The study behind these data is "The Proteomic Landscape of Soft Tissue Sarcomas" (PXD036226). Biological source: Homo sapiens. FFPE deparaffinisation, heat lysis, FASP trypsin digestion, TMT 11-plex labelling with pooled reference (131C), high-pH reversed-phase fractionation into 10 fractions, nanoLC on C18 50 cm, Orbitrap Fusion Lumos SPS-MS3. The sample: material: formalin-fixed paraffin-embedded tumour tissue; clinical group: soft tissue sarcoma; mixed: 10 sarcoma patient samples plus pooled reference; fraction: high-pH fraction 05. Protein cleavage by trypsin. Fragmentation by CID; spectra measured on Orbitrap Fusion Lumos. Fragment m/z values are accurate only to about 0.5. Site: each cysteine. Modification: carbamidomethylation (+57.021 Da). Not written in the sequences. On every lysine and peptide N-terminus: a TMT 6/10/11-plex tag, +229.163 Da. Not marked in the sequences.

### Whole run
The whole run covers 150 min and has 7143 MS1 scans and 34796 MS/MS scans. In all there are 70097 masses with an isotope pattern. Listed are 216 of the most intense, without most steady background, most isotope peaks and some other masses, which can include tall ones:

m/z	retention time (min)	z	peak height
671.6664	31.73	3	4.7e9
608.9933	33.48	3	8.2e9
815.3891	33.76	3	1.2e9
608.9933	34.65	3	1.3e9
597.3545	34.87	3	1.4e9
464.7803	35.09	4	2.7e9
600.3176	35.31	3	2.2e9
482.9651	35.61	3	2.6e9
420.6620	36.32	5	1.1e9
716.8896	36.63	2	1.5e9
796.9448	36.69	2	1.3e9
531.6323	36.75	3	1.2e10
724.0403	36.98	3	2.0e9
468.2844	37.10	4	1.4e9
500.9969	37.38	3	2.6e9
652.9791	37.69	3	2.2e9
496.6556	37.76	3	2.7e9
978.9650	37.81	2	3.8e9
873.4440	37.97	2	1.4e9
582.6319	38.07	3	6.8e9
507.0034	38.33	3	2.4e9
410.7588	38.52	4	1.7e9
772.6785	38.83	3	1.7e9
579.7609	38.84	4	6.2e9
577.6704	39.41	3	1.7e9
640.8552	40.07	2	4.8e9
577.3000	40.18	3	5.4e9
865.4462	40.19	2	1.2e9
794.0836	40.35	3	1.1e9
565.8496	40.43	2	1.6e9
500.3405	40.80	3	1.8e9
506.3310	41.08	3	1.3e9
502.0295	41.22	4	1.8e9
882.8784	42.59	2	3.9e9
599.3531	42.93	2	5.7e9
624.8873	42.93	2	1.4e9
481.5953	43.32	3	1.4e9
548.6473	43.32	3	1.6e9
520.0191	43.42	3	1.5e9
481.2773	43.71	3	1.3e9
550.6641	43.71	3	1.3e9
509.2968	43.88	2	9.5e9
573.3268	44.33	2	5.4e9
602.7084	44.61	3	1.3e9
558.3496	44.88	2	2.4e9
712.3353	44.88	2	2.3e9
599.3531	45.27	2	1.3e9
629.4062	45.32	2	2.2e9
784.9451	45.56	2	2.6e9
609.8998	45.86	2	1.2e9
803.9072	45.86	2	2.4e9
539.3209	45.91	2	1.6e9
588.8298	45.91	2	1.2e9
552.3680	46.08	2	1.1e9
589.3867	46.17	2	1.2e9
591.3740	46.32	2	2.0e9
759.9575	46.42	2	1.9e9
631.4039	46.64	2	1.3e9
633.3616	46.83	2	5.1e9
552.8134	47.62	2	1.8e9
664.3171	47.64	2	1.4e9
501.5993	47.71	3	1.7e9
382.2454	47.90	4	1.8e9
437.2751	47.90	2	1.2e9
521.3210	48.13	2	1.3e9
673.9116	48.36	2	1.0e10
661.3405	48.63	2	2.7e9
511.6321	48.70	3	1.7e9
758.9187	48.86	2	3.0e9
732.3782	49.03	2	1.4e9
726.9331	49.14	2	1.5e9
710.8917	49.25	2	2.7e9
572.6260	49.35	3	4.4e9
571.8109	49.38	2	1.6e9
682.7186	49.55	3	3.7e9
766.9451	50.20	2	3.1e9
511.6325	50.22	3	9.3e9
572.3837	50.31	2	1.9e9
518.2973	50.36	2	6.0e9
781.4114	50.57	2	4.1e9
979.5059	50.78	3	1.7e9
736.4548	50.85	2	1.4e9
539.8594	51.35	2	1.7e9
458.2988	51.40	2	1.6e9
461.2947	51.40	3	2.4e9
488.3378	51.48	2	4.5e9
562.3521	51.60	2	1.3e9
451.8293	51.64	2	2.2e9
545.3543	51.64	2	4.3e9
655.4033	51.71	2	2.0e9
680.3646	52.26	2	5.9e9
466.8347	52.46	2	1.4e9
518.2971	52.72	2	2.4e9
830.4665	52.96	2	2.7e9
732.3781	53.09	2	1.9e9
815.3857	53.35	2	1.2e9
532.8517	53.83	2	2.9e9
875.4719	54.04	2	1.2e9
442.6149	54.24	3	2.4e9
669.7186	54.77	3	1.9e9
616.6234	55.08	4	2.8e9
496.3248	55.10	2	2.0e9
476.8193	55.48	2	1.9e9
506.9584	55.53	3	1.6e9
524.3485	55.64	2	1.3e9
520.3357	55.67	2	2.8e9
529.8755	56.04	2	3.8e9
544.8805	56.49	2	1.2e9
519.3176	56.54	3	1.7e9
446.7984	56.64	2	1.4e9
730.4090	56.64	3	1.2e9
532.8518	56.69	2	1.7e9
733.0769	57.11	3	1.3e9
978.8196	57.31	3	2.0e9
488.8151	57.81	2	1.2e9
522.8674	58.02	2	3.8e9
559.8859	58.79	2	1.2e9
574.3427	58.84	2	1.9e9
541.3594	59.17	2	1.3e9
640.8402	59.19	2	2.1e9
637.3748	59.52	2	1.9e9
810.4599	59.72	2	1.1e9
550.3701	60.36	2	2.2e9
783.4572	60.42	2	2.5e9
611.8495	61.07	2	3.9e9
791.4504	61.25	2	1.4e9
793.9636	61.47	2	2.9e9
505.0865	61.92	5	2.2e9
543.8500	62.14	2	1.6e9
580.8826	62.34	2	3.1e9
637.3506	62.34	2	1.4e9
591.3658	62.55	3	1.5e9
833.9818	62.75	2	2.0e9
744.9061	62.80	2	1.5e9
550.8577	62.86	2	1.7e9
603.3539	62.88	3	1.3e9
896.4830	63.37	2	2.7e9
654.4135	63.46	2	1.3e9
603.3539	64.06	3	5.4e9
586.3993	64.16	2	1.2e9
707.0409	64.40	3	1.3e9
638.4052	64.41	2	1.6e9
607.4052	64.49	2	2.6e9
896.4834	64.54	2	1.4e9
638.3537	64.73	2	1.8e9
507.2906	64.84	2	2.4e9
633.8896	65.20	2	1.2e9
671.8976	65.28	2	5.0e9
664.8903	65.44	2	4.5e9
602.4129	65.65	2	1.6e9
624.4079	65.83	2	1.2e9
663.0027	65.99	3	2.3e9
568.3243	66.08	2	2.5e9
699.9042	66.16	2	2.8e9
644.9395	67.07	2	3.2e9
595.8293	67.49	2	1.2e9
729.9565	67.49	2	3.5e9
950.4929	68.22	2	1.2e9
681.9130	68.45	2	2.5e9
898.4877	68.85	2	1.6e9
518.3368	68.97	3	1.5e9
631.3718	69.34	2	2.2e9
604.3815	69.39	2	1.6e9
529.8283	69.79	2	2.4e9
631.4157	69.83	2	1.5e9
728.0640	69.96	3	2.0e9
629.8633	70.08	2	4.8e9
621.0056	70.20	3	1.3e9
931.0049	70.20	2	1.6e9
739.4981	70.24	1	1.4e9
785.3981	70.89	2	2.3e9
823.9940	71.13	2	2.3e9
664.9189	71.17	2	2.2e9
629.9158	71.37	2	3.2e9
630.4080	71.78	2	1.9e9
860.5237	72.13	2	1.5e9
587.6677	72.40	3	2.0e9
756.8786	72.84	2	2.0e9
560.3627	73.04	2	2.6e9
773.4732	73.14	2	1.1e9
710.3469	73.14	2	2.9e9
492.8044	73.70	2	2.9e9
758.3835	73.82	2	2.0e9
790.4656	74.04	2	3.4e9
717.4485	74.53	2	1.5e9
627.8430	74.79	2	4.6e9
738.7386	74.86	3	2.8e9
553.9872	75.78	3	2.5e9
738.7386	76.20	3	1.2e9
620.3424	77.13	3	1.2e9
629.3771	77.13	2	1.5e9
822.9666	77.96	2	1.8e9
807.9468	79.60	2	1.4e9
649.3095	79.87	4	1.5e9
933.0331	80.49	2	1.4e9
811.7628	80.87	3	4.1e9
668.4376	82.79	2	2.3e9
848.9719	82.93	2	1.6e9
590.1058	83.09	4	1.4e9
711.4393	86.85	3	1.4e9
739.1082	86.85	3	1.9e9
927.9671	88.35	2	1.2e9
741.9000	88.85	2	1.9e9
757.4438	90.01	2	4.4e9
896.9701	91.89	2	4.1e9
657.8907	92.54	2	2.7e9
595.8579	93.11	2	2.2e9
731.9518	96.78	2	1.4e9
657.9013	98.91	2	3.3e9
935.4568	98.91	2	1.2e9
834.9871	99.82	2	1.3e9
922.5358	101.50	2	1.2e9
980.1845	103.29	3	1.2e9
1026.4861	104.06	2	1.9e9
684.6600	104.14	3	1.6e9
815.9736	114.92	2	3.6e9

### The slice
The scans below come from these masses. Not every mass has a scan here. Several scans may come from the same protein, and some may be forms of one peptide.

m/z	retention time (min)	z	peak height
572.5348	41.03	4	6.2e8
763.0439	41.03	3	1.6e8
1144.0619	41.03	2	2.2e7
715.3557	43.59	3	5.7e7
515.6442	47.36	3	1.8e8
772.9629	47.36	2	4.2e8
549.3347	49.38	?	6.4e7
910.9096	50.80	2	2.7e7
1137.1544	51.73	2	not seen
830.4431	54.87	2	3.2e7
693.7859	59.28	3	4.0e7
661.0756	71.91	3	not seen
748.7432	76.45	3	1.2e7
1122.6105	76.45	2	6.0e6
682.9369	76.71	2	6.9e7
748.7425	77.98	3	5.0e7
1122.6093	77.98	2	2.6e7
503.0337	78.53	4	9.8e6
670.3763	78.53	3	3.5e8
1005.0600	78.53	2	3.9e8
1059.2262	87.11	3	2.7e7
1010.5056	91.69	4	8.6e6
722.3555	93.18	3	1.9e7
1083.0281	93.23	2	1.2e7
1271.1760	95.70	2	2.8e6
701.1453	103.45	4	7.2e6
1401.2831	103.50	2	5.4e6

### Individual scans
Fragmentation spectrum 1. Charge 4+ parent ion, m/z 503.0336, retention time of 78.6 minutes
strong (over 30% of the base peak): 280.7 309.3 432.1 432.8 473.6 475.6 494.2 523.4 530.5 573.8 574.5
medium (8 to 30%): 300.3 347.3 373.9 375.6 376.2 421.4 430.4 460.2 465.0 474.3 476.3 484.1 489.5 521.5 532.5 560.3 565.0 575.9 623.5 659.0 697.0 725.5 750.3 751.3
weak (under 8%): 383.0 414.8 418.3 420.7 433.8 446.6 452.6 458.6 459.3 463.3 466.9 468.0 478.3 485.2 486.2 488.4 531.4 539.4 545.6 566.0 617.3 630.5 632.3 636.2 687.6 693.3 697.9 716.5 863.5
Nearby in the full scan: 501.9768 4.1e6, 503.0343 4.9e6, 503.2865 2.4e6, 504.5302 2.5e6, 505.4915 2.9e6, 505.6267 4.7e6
Match: DAGYGGLSLSIEGPSK
Probability correct: 99%
Protein: Filamin-A (FLNA, P21333)
Fragment matches: 280.7 y3++; 309.3 y4++; 373.9 y5++; 376.2 y1; 430.4 y6++; 463.3 y2; 475.6 b8++; 523.4 b9-H2O++; 530.5 y8++; 532.5 b9++; 560.3 y3; 565.0 y9-H2O++; 573.8 y9++; 575.9 b10++; 617.3 y4; 623.5 b11-H2O++; 630.5 y10++; 632.3 b11++; 636.2 b4; 659.0 y11++; 687.6 y12++; 693.3 b5; 697.0 b12++; 725.5 b13++; 750.3 b6; 751.3 b6 13C; 863.5 b7

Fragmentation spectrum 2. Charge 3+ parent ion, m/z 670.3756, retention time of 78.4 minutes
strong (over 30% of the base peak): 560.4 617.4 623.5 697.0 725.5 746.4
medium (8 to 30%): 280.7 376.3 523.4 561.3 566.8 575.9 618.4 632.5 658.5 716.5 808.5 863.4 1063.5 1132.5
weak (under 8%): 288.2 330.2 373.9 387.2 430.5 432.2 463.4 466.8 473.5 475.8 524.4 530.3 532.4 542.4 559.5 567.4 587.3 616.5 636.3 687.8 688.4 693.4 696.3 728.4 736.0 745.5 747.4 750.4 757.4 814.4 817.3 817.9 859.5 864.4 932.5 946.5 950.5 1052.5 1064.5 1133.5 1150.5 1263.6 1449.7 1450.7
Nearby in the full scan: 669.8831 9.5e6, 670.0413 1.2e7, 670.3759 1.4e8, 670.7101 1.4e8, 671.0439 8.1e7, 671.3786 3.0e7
The same neutral mass as scan 1, in a different charge state and at about the same time. Recurring here: that scan's b13++, y1, y2, y3, y3++, y4, y5++ and y8++.
Match: DAGYGGLSLSIEGPSK
Probability correct: 99%
Protein: Filamin-A (FLNA, P21333)
Fragment matches: 280.7 y3++; 373.9 y5++; 376.3 y1; 463.4 y2; 466.8 b8-H2O++; 475.8 b8++; 523.4 b9-H2O++; 530.3 y8++; 532.4 b9++; 542.4 y3-H2O; 560.4 y3; 561.3 y3 13C; 566.8 b10-H2O++; 575.9 b10++; 617.4 y4; 618.4 y4 13C; 623.5 b11-H2O++; 632.5 b11++; 636.3 b4; 693.4 b5; 697.0 b12++; 716.5 b13-H2O++; 725.5 b13++; 728.4 y5-H2O; 746.4 y5; 747.4 y5 13C; 750.4 b6; 808.5 b15-H2O++; 859.5 y6; 863.4 b7; 864.4 b7 13C; 932.5 b8-H2O; 946.5 y7; 950.5 b8; 1063.5 b9; 1064.5 b9 13C; 1132.5 b10-H2O; 1133.5 b10-H2O 13C; 1150.5 b10; 1263.6 b11; 1449.7 b13; 1450.7 b13 13C

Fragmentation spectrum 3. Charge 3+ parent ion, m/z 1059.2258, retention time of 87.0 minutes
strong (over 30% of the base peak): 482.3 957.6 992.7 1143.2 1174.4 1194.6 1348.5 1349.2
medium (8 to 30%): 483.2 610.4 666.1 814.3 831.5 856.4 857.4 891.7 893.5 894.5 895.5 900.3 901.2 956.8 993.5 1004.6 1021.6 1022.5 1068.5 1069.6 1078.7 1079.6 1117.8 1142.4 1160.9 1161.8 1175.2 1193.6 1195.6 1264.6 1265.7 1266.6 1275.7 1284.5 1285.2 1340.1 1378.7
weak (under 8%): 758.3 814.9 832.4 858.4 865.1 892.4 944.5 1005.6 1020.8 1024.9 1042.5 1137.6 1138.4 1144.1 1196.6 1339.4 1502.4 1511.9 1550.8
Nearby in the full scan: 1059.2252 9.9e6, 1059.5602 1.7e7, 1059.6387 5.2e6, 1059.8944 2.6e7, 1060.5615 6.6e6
Match: FGGEHVPN(+0.98)SPFQVTALAGDQPSVQPPLR
Probability correct: 60%
Could also be: FGGEHVPNSPFQVTALAGDQ(+0.98)PSVQPPLR (5%); anything else (35%)
Positional isomers that this scan does not fully resolve.
Protein: Filamin-A (FLNA, P21333), if the peptide is right
Fragment matches, taking the likeliest candidate: 482.3 y4; 610.4 y5; 856.4 b6; 893.5 y8; 900.3 b15++; 956.8 b16++; 1004.6 y9-NH3; 1005.6 y9-NH3 13C; 1020.8 b18++; 1021.6 y9; 1022.5 y9 13C; 1068.5 b8; 1137.6 b9-H2O; 1138.4 b9-NH3; 1142.4 b20++; 1160.9 y22++; 1193.6 y11; 1264.6 y12

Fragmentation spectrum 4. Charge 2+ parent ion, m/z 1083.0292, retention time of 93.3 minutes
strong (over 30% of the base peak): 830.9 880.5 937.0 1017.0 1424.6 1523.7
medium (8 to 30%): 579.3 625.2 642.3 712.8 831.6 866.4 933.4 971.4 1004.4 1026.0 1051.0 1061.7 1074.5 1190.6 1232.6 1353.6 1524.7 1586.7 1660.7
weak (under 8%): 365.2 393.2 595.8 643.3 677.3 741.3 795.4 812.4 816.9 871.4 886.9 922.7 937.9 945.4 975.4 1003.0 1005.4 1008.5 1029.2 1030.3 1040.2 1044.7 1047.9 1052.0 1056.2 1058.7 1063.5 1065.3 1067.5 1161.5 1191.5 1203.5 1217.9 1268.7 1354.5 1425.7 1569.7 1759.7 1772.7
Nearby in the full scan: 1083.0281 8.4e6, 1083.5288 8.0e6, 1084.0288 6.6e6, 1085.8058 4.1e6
Match: YWPQEAGEYAVHVLCN
Probability correct: 99%
Protein: Filamin-A (FLNA, P21333)
Fragment matches: 365.2 a1; 393.2 b1; 579.3 b2; 625.2 y5-NH3; 642.3 y5; 643.3 y5 13C; 741.3 y6; 795.4 y7-NH3; 812.4 y7; 830.9 b12++; 880.5 b13++; 886.9 y15++; 933.4 b5; 937.0 b14++; 975.4 y8; 1004.4 b6; 1005.4 b6 13C; 1017.0 b15++; 1061.7 b7; 1161.5 y10; 1190.6 b8; 1191.5 b8 13C; 1232.6 y11; 1353.6 b9; 1354.5 b9 13C; 1424.6 b10; 1425.7 b10 13C; 1523.7 b11; 1524.7 b11 13C; 1569.7 y14-NH3; 1586.7 y14; 1660.7 b12; 1759.7 b13; 1772.7 y15

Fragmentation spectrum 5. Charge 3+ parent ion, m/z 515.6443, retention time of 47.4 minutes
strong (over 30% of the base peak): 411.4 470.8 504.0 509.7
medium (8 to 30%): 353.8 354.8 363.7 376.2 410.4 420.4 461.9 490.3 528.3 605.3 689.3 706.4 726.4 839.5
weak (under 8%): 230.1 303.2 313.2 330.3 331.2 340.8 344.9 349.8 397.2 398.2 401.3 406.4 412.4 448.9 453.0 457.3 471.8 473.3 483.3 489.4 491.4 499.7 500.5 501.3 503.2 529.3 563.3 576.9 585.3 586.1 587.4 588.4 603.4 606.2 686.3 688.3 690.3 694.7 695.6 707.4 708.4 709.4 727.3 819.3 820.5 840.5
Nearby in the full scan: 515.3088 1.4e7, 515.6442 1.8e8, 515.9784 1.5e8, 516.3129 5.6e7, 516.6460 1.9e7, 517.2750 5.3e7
Match: VAQPTITDNK
Probability correct: 99%
Protein: Filamin-A (FLNA, P21333)
Fragment matches: 303.2 y3++; 353.8 y4++; 363.7 b5++; 376.2 y1; 401.3 y5-H2O++; 410.4 y5++; 411.4 b6-H2O++; 420.4 b6++; 461.9 b7-H2O++; 470.8 b7++; 490.3 y2; 491.4 y2 13C; 528.3 b3; 529.3 b3 13C; 585.3 b9++; 588.4 y3-NH3; 605.3 y3; 606.2 y3 13C; 688.3 y4-H2O; 689.3 y4-NH3; 690.3 y4-NH3 13C; 706.4 y4; 707.4 y4 13C; 726.4 b5; 727.3 b5 13C; 819.3 y5; 820.5 y5 13C; 839.5 b6; 840.5 b6 13C

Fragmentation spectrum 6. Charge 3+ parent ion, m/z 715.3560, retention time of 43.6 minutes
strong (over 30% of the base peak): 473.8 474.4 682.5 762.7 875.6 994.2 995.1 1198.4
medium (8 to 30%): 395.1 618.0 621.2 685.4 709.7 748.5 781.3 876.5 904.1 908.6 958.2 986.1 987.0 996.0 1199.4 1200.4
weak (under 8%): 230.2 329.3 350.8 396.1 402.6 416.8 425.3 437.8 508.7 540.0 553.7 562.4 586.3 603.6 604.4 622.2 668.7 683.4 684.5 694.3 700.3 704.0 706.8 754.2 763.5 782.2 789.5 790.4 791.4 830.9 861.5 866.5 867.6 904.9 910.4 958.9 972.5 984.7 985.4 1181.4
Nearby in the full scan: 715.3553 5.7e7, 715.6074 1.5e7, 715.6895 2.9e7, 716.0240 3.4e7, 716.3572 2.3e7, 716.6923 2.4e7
Match: unidentified

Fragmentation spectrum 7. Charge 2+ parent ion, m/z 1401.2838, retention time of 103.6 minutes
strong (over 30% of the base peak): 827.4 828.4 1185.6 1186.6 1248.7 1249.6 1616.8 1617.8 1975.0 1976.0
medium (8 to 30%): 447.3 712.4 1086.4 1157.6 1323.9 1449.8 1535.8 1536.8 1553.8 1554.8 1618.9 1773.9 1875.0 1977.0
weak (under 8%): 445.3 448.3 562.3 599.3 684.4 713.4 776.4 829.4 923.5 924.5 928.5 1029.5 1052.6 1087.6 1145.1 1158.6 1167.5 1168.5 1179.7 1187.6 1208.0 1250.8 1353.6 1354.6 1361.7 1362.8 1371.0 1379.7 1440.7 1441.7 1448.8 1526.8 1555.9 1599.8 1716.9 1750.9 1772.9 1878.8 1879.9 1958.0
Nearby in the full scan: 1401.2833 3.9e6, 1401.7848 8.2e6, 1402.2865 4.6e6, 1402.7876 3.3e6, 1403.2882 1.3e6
Match: ASGPGLN(+0.98)TTGVPASLPVEFTIDAK
Probability correct: 99%
Protein: Filamin-A (FLNA, P21333)
Fragment matches: 445.3 b3; 447.3 y2; 448.3 y2 13C; 562.3 y3; 599.3 b5; 684.4 a6; 712.4 b6; 713.4 b6 13C; 776.4 y5; 827.4 b7; 828.4 b7 13C; 923.5 y6; 924.5 y6 13C; 928.5 b8; 1029.5 b9; 1052.6 y7; 1086.4 b10; 1087.6 b10 13C; 1157.6 a11; 1167.5 b11-H2O; 1185.6 b11; 1186.6 b11 13C; 1248.7 y9; 1353.6 b13; 1354.6 b13 13C; 1361.7 y10; 1440.7 b14; 1441.7 b14 13C; 1448.8 y11; 1535.8 b15-H2O; 1536.8 b15-NH3; 1553.8 b15; 1554.8 b15 13C; 1599.8 y13-NH3; 1616.8 y13; 1772.9 y15; 1878.8 b18; 1958.0 y17-NH3; 1975.0 y17

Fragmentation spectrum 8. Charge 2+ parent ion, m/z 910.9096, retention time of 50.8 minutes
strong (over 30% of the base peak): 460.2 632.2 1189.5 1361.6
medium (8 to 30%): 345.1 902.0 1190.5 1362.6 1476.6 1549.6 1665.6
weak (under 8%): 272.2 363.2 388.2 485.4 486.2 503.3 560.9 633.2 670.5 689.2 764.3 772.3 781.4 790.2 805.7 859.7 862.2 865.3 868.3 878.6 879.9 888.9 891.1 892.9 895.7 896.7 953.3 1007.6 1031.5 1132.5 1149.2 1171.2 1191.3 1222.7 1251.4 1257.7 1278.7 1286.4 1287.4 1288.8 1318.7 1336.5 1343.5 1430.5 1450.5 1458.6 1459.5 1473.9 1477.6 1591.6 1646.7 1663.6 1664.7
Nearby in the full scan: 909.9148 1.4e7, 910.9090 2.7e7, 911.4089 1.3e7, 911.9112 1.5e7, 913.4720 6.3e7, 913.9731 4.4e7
Match: DN(+0.98)GN(+0.98)GTYSCSYVPR
Probability correct: 99%
Protein: Filamin-A (FLNA, P21333)
Fragment matches: 272.2 y2; 345.1 b1; 460.2 b2; 632.2 b4; 633.2 b4 13C; 689.2 b5; 764.3 y6-NH3; 772.3 b6-H2O; 781.4 y6; 868.3 y7; 902.0 precursor-H2O++; 953.3 b7; 1031.5 y8; 1132.5 y9; 1189.5 y10; 1190.5 y10 13C; 1343.5 y12-H2O; 1361.6 y12; 1362.6 y12 13C; 1450.5 b11; 1458.6 y13-H2O; 1476.6 y13; 1477.6 y13 13C; 1549.6 b12; 1646.7 b13

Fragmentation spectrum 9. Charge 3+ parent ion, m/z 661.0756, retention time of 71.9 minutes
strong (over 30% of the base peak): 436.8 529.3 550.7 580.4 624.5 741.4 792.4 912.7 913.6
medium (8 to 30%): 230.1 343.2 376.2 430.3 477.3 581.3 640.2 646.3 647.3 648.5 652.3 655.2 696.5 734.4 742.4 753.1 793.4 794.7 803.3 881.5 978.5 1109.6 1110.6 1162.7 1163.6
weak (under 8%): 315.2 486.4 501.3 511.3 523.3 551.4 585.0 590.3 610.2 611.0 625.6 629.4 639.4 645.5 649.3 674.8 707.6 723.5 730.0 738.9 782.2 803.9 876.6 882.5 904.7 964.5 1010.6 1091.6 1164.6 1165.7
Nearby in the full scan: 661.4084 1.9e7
Match: GKLDVQ(+0.98)FSGLTK
Probability correct: 98%
Protein: Filamin-A (FLNA, P21333)
Fragment matches: 376.2 y1; 436.8 b4++; 477.3 y2; 486.4 b5++; 550.7 b6++; 590.3 y3; 624.5 b7++; 629.4 y4-H2O; 647.3 y4; 655.2 precursor-H2O+++; 696.5 b9++; 734.4 y5; 753.1 b10++; 803.3 b11++; 881.5 y6; 882.5 y6 13C; 1010.6 y7; 1091.6 y8-H2O; 1109.6 y8; 1110.6 y8 13C

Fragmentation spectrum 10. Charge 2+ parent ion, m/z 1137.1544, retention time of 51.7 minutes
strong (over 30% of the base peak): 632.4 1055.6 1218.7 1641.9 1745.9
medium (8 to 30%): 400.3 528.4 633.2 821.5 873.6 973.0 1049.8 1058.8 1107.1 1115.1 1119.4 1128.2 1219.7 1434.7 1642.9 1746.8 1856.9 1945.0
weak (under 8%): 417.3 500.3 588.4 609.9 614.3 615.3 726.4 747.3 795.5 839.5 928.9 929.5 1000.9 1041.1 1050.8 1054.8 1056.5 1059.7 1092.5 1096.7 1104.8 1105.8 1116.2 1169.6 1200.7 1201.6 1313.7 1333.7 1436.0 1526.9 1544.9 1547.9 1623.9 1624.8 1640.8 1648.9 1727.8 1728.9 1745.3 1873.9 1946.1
Compared with scan 5, this peptide measures about 728.38 Da heavier. Shared peaks include that scan's b3, b5 and b6. Shifted by that mass: scan 5's y1 to 1104.8 (y8 here), y2 to 1218.7 (y9 here), y3 to 1333.7 (y10 here), y4 to 1434.7 (y11 here), y5 to 1547.9 (y12 here).
Match: VAQPTITDNKDGTVTVR
Probability correct: 99%
Protein: Filamin-A (FLNA, P21333)
Fragment matches: 400.3 b2; 500.3 a3; 528.4 b3; 609.9 y9++; 614.3 y6-H2O; 615.3 y6-NH3; 632.4 y6; 633.2 y6 13C; 726.4 b5; 747.3 y7; 821.5 b6-H2O; 839.5 b6; 873.6 y14++; 973.0 y16++; 1055.6 b8; 1056.5 b8 13C; 1104.8 y8; 1128.2 precursor-H2O++; 1169.6 b9; 1200.7 y9-H2O; 1218.7 y9; 1219.7 y9 13C; 1333.7 y10; 1434.7 y11; 1526.9 b10; 1547.9 y12; 1623.9 b11-H2O; 1641.9 b11; 1642.9 b11 13C; 1648.9 y13; 1727.8 y14-H2O; 1745.9 y14; 1746.8 y14 13C; 1856.9 y15-NH3; 1873.9 y15; 1945.0 y16; 1946.1 y16 13C

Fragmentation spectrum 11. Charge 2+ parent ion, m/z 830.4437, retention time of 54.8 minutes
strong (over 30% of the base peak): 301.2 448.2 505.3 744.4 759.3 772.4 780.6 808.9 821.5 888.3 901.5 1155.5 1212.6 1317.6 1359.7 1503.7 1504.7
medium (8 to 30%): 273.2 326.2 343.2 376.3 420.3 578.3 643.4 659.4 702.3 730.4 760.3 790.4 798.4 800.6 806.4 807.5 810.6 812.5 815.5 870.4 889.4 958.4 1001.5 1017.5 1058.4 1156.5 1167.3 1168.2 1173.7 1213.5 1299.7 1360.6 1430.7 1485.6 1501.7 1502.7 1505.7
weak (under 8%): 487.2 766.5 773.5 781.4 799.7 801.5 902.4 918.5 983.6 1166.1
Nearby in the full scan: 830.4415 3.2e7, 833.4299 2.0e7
Match: AFGPGLQ(+0.98)GGSAGSPAR
Probability correct: 99%
Protein: Filamin-A (FLNA, P21333)
Fragment matches: 273.2 a1; 301.2 b1; 326.2 y3-NH3; 343.2 y3; 420.3 a2; 448.2 b2; 505.3 b3; 578.3 y13++; 659.4 b5; 702.3 y8; 744.4 a6; 759.3 y9; 760.3 y9 13C; 772.4 b6; 773.5 b6 13C; 821.5 precursor-H2O++; 870.4 y10-H2O; 888.3 y10; 889.4 y10 13C; 901.5 b7; 902.4 b7 13C; 958.4 b8; 983.6 y11-H2O; 1001.5 y11; 1058.4 y12; 1155.5 y13; 1173.7 b11; 1212.6 y14; 1213.5 y14 13C; 1299.7 b13-H2O; 1317.6 b13; 1359.7 y15; 1360.6 y15 13C; 1485.6 b15

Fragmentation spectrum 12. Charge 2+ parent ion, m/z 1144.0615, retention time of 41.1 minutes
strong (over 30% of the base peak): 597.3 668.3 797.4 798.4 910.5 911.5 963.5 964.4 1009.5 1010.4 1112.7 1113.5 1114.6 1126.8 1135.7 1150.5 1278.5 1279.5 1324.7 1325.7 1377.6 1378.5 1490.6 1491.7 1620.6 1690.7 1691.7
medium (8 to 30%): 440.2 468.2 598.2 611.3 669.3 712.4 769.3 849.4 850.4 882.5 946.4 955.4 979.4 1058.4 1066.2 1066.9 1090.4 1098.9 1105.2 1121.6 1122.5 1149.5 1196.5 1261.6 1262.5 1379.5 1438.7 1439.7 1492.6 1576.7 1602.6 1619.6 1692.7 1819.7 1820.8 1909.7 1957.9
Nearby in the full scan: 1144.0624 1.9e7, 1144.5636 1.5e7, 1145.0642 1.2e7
Match: THEAEIVEGENHTYCIR
Probability correct: 99%
Protein: Filamin-A (FLNA, P21333)
Fragment matches: 440.2 a2; 468.2 b2; 597.3 b3; 598.2 b3 13C; 611.3 y4; 668.3 b4; 669.3 b4 13C; 712.4 y5; 769.3 a5; 797.4 b5; 798.4 b5 13C; 849.4 y6; 882.5 a6; 910.5 b6; 911.5 b6 13C; 946.4 y7-NH3; 963.5 y7; 964.4 y7 13C; 1009.5 b7; 1149.5 y9; 1261.6 y10-NH3; 1262.5 y10-NH3 13C; 1278.5 y10; 1324.7 b10; 1377.6 y11; 1438.7 b11; 1490.6 y12; 1619.6 y13; 1690.7 y14; 1819.7 y15

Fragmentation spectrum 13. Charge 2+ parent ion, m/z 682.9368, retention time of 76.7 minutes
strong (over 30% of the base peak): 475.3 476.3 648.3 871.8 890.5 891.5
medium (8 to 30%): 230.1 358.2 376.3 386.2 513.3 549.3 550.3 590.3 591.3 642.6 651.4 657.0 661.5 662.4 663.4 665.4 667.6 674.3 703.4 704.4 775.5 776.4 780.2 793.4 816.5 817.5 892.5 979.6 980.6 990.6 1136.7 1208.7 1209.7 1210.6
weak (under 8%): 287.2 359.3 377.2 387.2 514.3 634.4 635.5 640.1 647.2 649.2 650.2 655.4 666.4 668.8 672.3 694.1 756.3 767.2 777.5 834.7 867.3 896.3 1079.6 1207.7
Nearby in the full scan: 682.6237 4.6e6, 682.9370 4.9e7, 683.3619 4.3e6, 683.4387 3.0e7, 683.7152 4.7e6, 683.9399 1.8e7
Match: GVYLIDVK
Probability correct: 99%
Protein: Filamin-A (FLNA, P21333)
Fragment matches: 287.2 b1; 358.2 a2 or y1-H2O; 376.3 y1; 377.2 y1 13C; 386.2 b2; 387.2 b2 13C; 475.3 y2; 549.3 b3; 590.3 y3; 634.4 a4; 662.4 b4; 703.4 y4; 775.5 b5; 816.5 y5; 890.5 b6; 979.6 y6

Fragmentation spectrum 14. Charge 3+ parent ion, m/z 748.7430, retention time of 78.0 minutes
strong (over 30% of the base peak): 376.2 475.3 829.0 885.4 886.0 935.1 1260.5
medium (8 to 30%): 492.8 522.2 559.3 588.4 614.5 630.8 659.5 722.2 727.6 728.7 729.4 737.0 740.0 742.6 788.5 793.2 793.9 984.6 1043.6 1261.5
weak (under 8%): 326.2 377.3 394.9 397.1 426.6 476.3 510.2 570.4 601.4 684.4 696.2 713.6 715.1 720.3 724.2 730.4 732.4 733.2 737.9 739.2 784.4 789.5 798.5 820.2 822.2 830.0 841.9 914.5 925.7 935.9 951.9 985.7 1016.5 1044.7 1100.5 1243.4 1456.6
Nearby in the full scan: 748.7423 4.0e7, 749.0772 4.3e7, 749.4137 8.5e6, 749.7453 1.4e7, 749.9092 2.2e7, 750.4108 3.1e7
Match: VQVQDN(+0.98)EGCPVEALVK
Probability correct: 90%
Protein: Filamin-A (FLNA, P21333)
Fragment matches: 376.2 y1; 377.3 y1 13C; 394.9 y5++; 475.3 y2; 476.3 y2 13C; 492.8 y7++; 522.2 b7++; 570.4 y3-H2O; 588.4 y3; 601.4 y9++; 630.8 b9++; 659.5 y4; 684.4 b4; 728.7 b11++; 742.6 precursor-H2O+++; 784.4 b12-H2O++; 788.5 y5; 789.5 y5 13C; 793.2 b12++; 829.0 b13++; 885.4 b14++; 914.5 b6; 935.1 b15++; 984.6 y7; 985.7 y7 13C; 1043.6 b7; 1044.7 b7 13C; 1100.5 b8; 1260.5 b9; 1261.5 b9 13C; 1456.6 b11

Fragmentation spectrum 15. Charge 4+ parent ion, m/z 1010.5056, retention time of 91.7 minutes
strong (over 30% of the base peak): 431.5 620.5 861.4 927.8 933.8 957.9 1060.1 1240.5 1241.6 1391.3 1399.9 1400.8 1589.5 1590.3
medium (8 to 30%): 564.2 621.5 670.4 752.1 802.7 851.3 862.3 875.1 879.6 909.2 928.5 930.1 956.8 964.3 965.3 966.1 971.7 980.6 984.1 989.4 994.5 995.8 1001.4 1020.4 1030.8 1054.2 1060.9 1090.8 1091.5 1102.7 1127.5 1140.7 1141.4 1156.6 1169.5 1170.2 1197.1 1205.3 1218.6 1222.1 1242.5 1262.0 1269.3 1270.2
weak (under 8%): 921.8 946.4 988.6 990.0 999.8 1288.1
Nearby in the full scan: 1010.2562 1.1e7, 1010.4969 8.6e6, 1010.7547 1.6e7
Match: DGSCSVEYIPYEAGTYSLNVTYGGHQVPGSPFK selected as M+1
Probability correct: 70%
Could also be: DGSCSVEYIPYEAGTYSLN(+0.98)VTYGGHQVPGSPFK (15%); anything else (15%)
A deamidated peptide is hard to tell from a heavier isotope of the unmodified one.
Protein: Filamin-A (FLNA, P21333)
Fragment matches, taking the likeliest candidate: 431.5 y6++; 620.5 y3; 621.5 y3 13C; 670.4 y11++; 752.1 y12++; 861.4 y6; 862.3 y6 13C; 909.2 y15++; 933.8 y24+++; 946.4 b7-H2O; 964.3 b7; 965.3 b7 13C; 1090.8 y18++; 1102.7 b18-H2O++; 1127.5 b8; 1169.5 y20++; 1205.3 y21++; 1240.5 b9; 1241.6 b9 13C; 1399.9 y24++; 1589.5 b27++

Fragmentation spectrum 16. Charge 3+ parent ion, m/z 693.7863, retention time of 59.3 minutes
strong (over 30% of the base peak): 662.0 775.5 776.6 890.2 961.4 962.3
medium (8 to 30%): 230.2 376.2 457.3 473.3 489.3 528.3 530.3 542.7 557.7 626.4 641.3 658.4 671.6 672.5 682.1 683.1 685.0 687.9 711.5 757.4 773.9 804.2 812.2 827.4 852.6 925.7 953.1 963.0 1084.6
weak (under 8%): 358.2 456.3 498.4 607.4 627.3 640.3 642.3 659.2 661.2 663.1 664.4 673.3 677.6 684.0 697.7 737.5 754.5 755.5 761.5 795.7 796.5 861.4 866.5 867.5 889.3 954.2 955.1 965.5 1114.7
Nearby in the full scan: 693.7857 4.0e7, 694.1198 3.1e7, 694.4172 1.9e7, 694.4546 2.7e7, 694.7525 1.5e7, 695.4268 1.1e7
Match: AGVAPLQVKVQGPK
Probability correct: 99%
Protein: Filamin-A (FLNA, P21333)
Fragment matches: 376.2 y1; 456.3 y2-NH3; 457.3 b3; 473.3 y2; 528.3 b4; 530.3 y3; 557.7 y6++; 640.3 y4-H2O; 641.3 y4-NH3; 642.3 y4-NH3 13C; 658.4 y4; 659.2 y4 13C; 662.0 b9++; 671.6 y8++; 687.9 precursor-H2O+++; 711.5 b10++; 757.4 y5; 775.5 b11++; 776.6 y10++; 804.2 b12++; 812.2 y11++; 852.6 b13++; 866.5 b7; 867.5 b7 13C; 890.2 y13++; 965.5 b8; 1114.7 y6

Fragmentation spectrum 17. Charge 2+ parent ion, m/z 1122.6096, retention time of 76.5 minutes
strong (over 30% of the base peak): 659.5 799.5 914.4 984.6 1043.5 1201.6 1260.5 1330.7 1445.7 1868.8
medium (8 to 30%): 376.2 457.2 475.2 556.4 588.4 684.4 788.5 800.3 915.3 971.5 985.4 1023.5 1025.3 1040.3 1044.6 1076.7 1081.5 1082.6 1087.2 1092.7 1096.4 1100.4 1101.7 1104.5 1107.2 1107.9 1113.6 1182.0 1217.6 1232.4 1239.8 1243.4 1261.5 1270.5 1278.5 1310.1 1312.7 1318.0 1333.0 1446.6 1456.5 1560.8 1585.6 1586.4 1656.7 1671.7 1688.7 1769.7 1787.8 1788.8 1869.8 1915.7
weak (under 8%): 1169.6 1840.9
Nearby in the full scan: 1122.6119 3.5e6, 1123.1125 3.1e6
The same neutral mass as scan 14, at another charge. Shared peaks include that scan's b9, b11, y1, y2, y3, y4, y5 and y7.
Match: VQVQDN(+0.98)EGCPVEALVK
Probability correct: 99%
Protein: Filamin-A (FLNA, P21333)
Fragment matches: 376.2 y1; 457.2 b2; 475.2 y2; 556.4 b3; 588.4 y3; 659.5 y4; 684.4 b4; 788.5 y5; 799.5 b5; 800.3 b5 13C; 914.4 b6; 915.3 b6 13C; 984.6 y7; 985.4 y7 13C; 1043.5 b7; 1044.6 b7 13C; 1100.4 b8; 1113.6 precursor-H2O++; 1201.6 y9; 1243.4 b9-NH3; 1260.5 b9; 1261.5 b9 13C; 1312.7 y10-H2O; 1330.7 y10; 1445.7 y11; 1446.6 y11 13C; 1456.5 b11; 1560.8 y12; 1585.6 b12; 1656.7 b13; 1688.7 y13; 1769.7 b14; 1787.8 y14; 1788.8 y14 13C; 1840.9 a15; 1868.8 b15; 1869.8 b15 13C

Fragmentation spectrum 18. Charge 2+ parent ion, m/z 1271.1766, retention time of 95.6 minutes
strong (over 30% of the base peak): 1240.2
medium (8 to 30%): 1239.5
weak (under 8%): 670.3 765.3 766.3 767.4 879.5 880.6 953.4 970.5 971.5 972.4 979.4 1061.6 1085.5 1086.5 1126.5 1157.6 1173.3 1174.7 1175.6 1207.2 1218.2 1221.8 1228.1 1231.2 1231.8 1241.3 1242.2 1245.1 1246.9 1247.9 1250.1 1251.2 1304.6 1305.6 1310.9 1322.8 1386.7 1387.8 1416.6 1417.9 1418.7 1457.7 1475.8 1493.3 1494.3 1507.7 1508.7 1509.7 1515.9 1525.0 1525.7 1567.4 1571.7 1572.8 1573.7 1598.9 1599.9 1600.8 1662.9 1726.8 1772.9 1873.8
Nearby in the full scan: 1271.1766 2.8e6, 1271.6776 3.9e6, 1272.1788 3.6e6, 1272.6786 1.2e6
Match: GAGSYTIM(+15.99)VLFADQATPTSPIR
Probability correct: 90%
Protein: Filamin-A (FLNA, P21333)
Fragment matches: 670.3 y6; 879.5 b7; 880.6 b7 13C; 970.5 y9

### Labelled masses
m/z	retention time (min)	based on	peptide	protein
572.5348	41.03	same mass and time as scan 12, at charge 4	THEAEIVEGENHTYCIR	FLNA
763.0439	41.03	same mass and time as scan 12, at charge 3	THEAEIVEGENHTYCIR	FLNA
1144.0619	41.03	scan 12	THEAEIVEGENHTYCIR	FLNA
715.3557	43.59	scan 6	unassigned	-
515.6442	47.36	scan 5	VAQPTITDNK	FLNA
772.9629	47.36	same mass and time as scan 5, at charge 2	VAQPTITDNK	FLNA
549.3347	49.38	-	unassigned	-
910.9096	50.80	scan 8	DN(+0.98)GN(+0.98)GTYSCSYVPR	FLNA
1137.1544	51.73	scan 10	VAQPTITDNKDGTVTVR	FLNA
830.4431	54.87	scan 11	AFGPGLQ(+0.98)GGSAGSPAR	FLNA
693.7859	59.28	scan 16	AGVAPLQVKVQGPK	FLNA
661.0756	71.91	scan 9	GKLDVQ(+0.98)FSGLTK	FLNA
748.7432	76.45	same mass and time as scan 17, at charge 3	VQVQDN(+0.98)EGCPVEALVK	FLNA
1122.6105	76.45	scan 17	VQVQDN(+0.98)EGCPVEALVK	FLNA
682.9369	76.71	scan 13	GVYLIDVK	FLNA
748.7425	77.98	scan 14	VQVQDN(+0.98)EGCPVEALVK	FLNA
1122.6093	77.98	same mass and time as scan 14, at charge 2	VQVQDN(+0.98)EGCPVEALVK	FLNA
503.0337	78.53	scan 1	DAGYGGLSLSIEGPSK	FLNA
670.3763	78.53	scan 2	DAGYGGLSLSIEGPSK	FLNA
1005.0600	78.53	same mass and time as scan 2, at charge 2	DAGYGGLSLSIEGPSK	FLNA
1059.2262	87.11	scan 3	FGGEHVPN(+0.98)SPFQVTALAGDQPSVQPPLR (uncertain)	FLNA, if the peptide is right
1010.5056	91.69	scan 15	DGSCSVEYIPYEAGTYSLNVTYGGHQVPGSPFK selected as M+1 (uncertain)	FLNA
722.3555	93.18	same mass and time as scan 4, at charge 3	YWPQEAGEYAVHVLCN	FLNA
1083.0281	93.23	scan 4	YWPQEAGEYAVHVLCN	FLNA
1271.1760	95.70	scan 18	GAGSYTIM(+15.99)VLFADQATPTSPIR	FLNA
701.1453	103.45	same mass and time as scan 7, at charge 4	ASGPGLN(+0.98)TTGVPASLPVEFTIDAK	FLNA
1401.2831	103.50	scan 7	ASGPGLN(+0.98)TTGVPASLPVEFTIDAK	FLNA

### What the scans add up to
- Scans 1, 2, 4, 5, 7, 8, 9, 10, 11, 12, 13, 14, 15, 16, 17 and 18: 14 peptides of Filamin-A (FLNA, P21333). These scans cover residues 635-650, 709-738, 842-863, 905-916, 1072-1087, 1407-1439, 1478-1491, 1550-1573, 1815-1831, 2074-2089, 2185-2201 and 2398-2405 of its 2647 residues. Scan 3 may belong here too.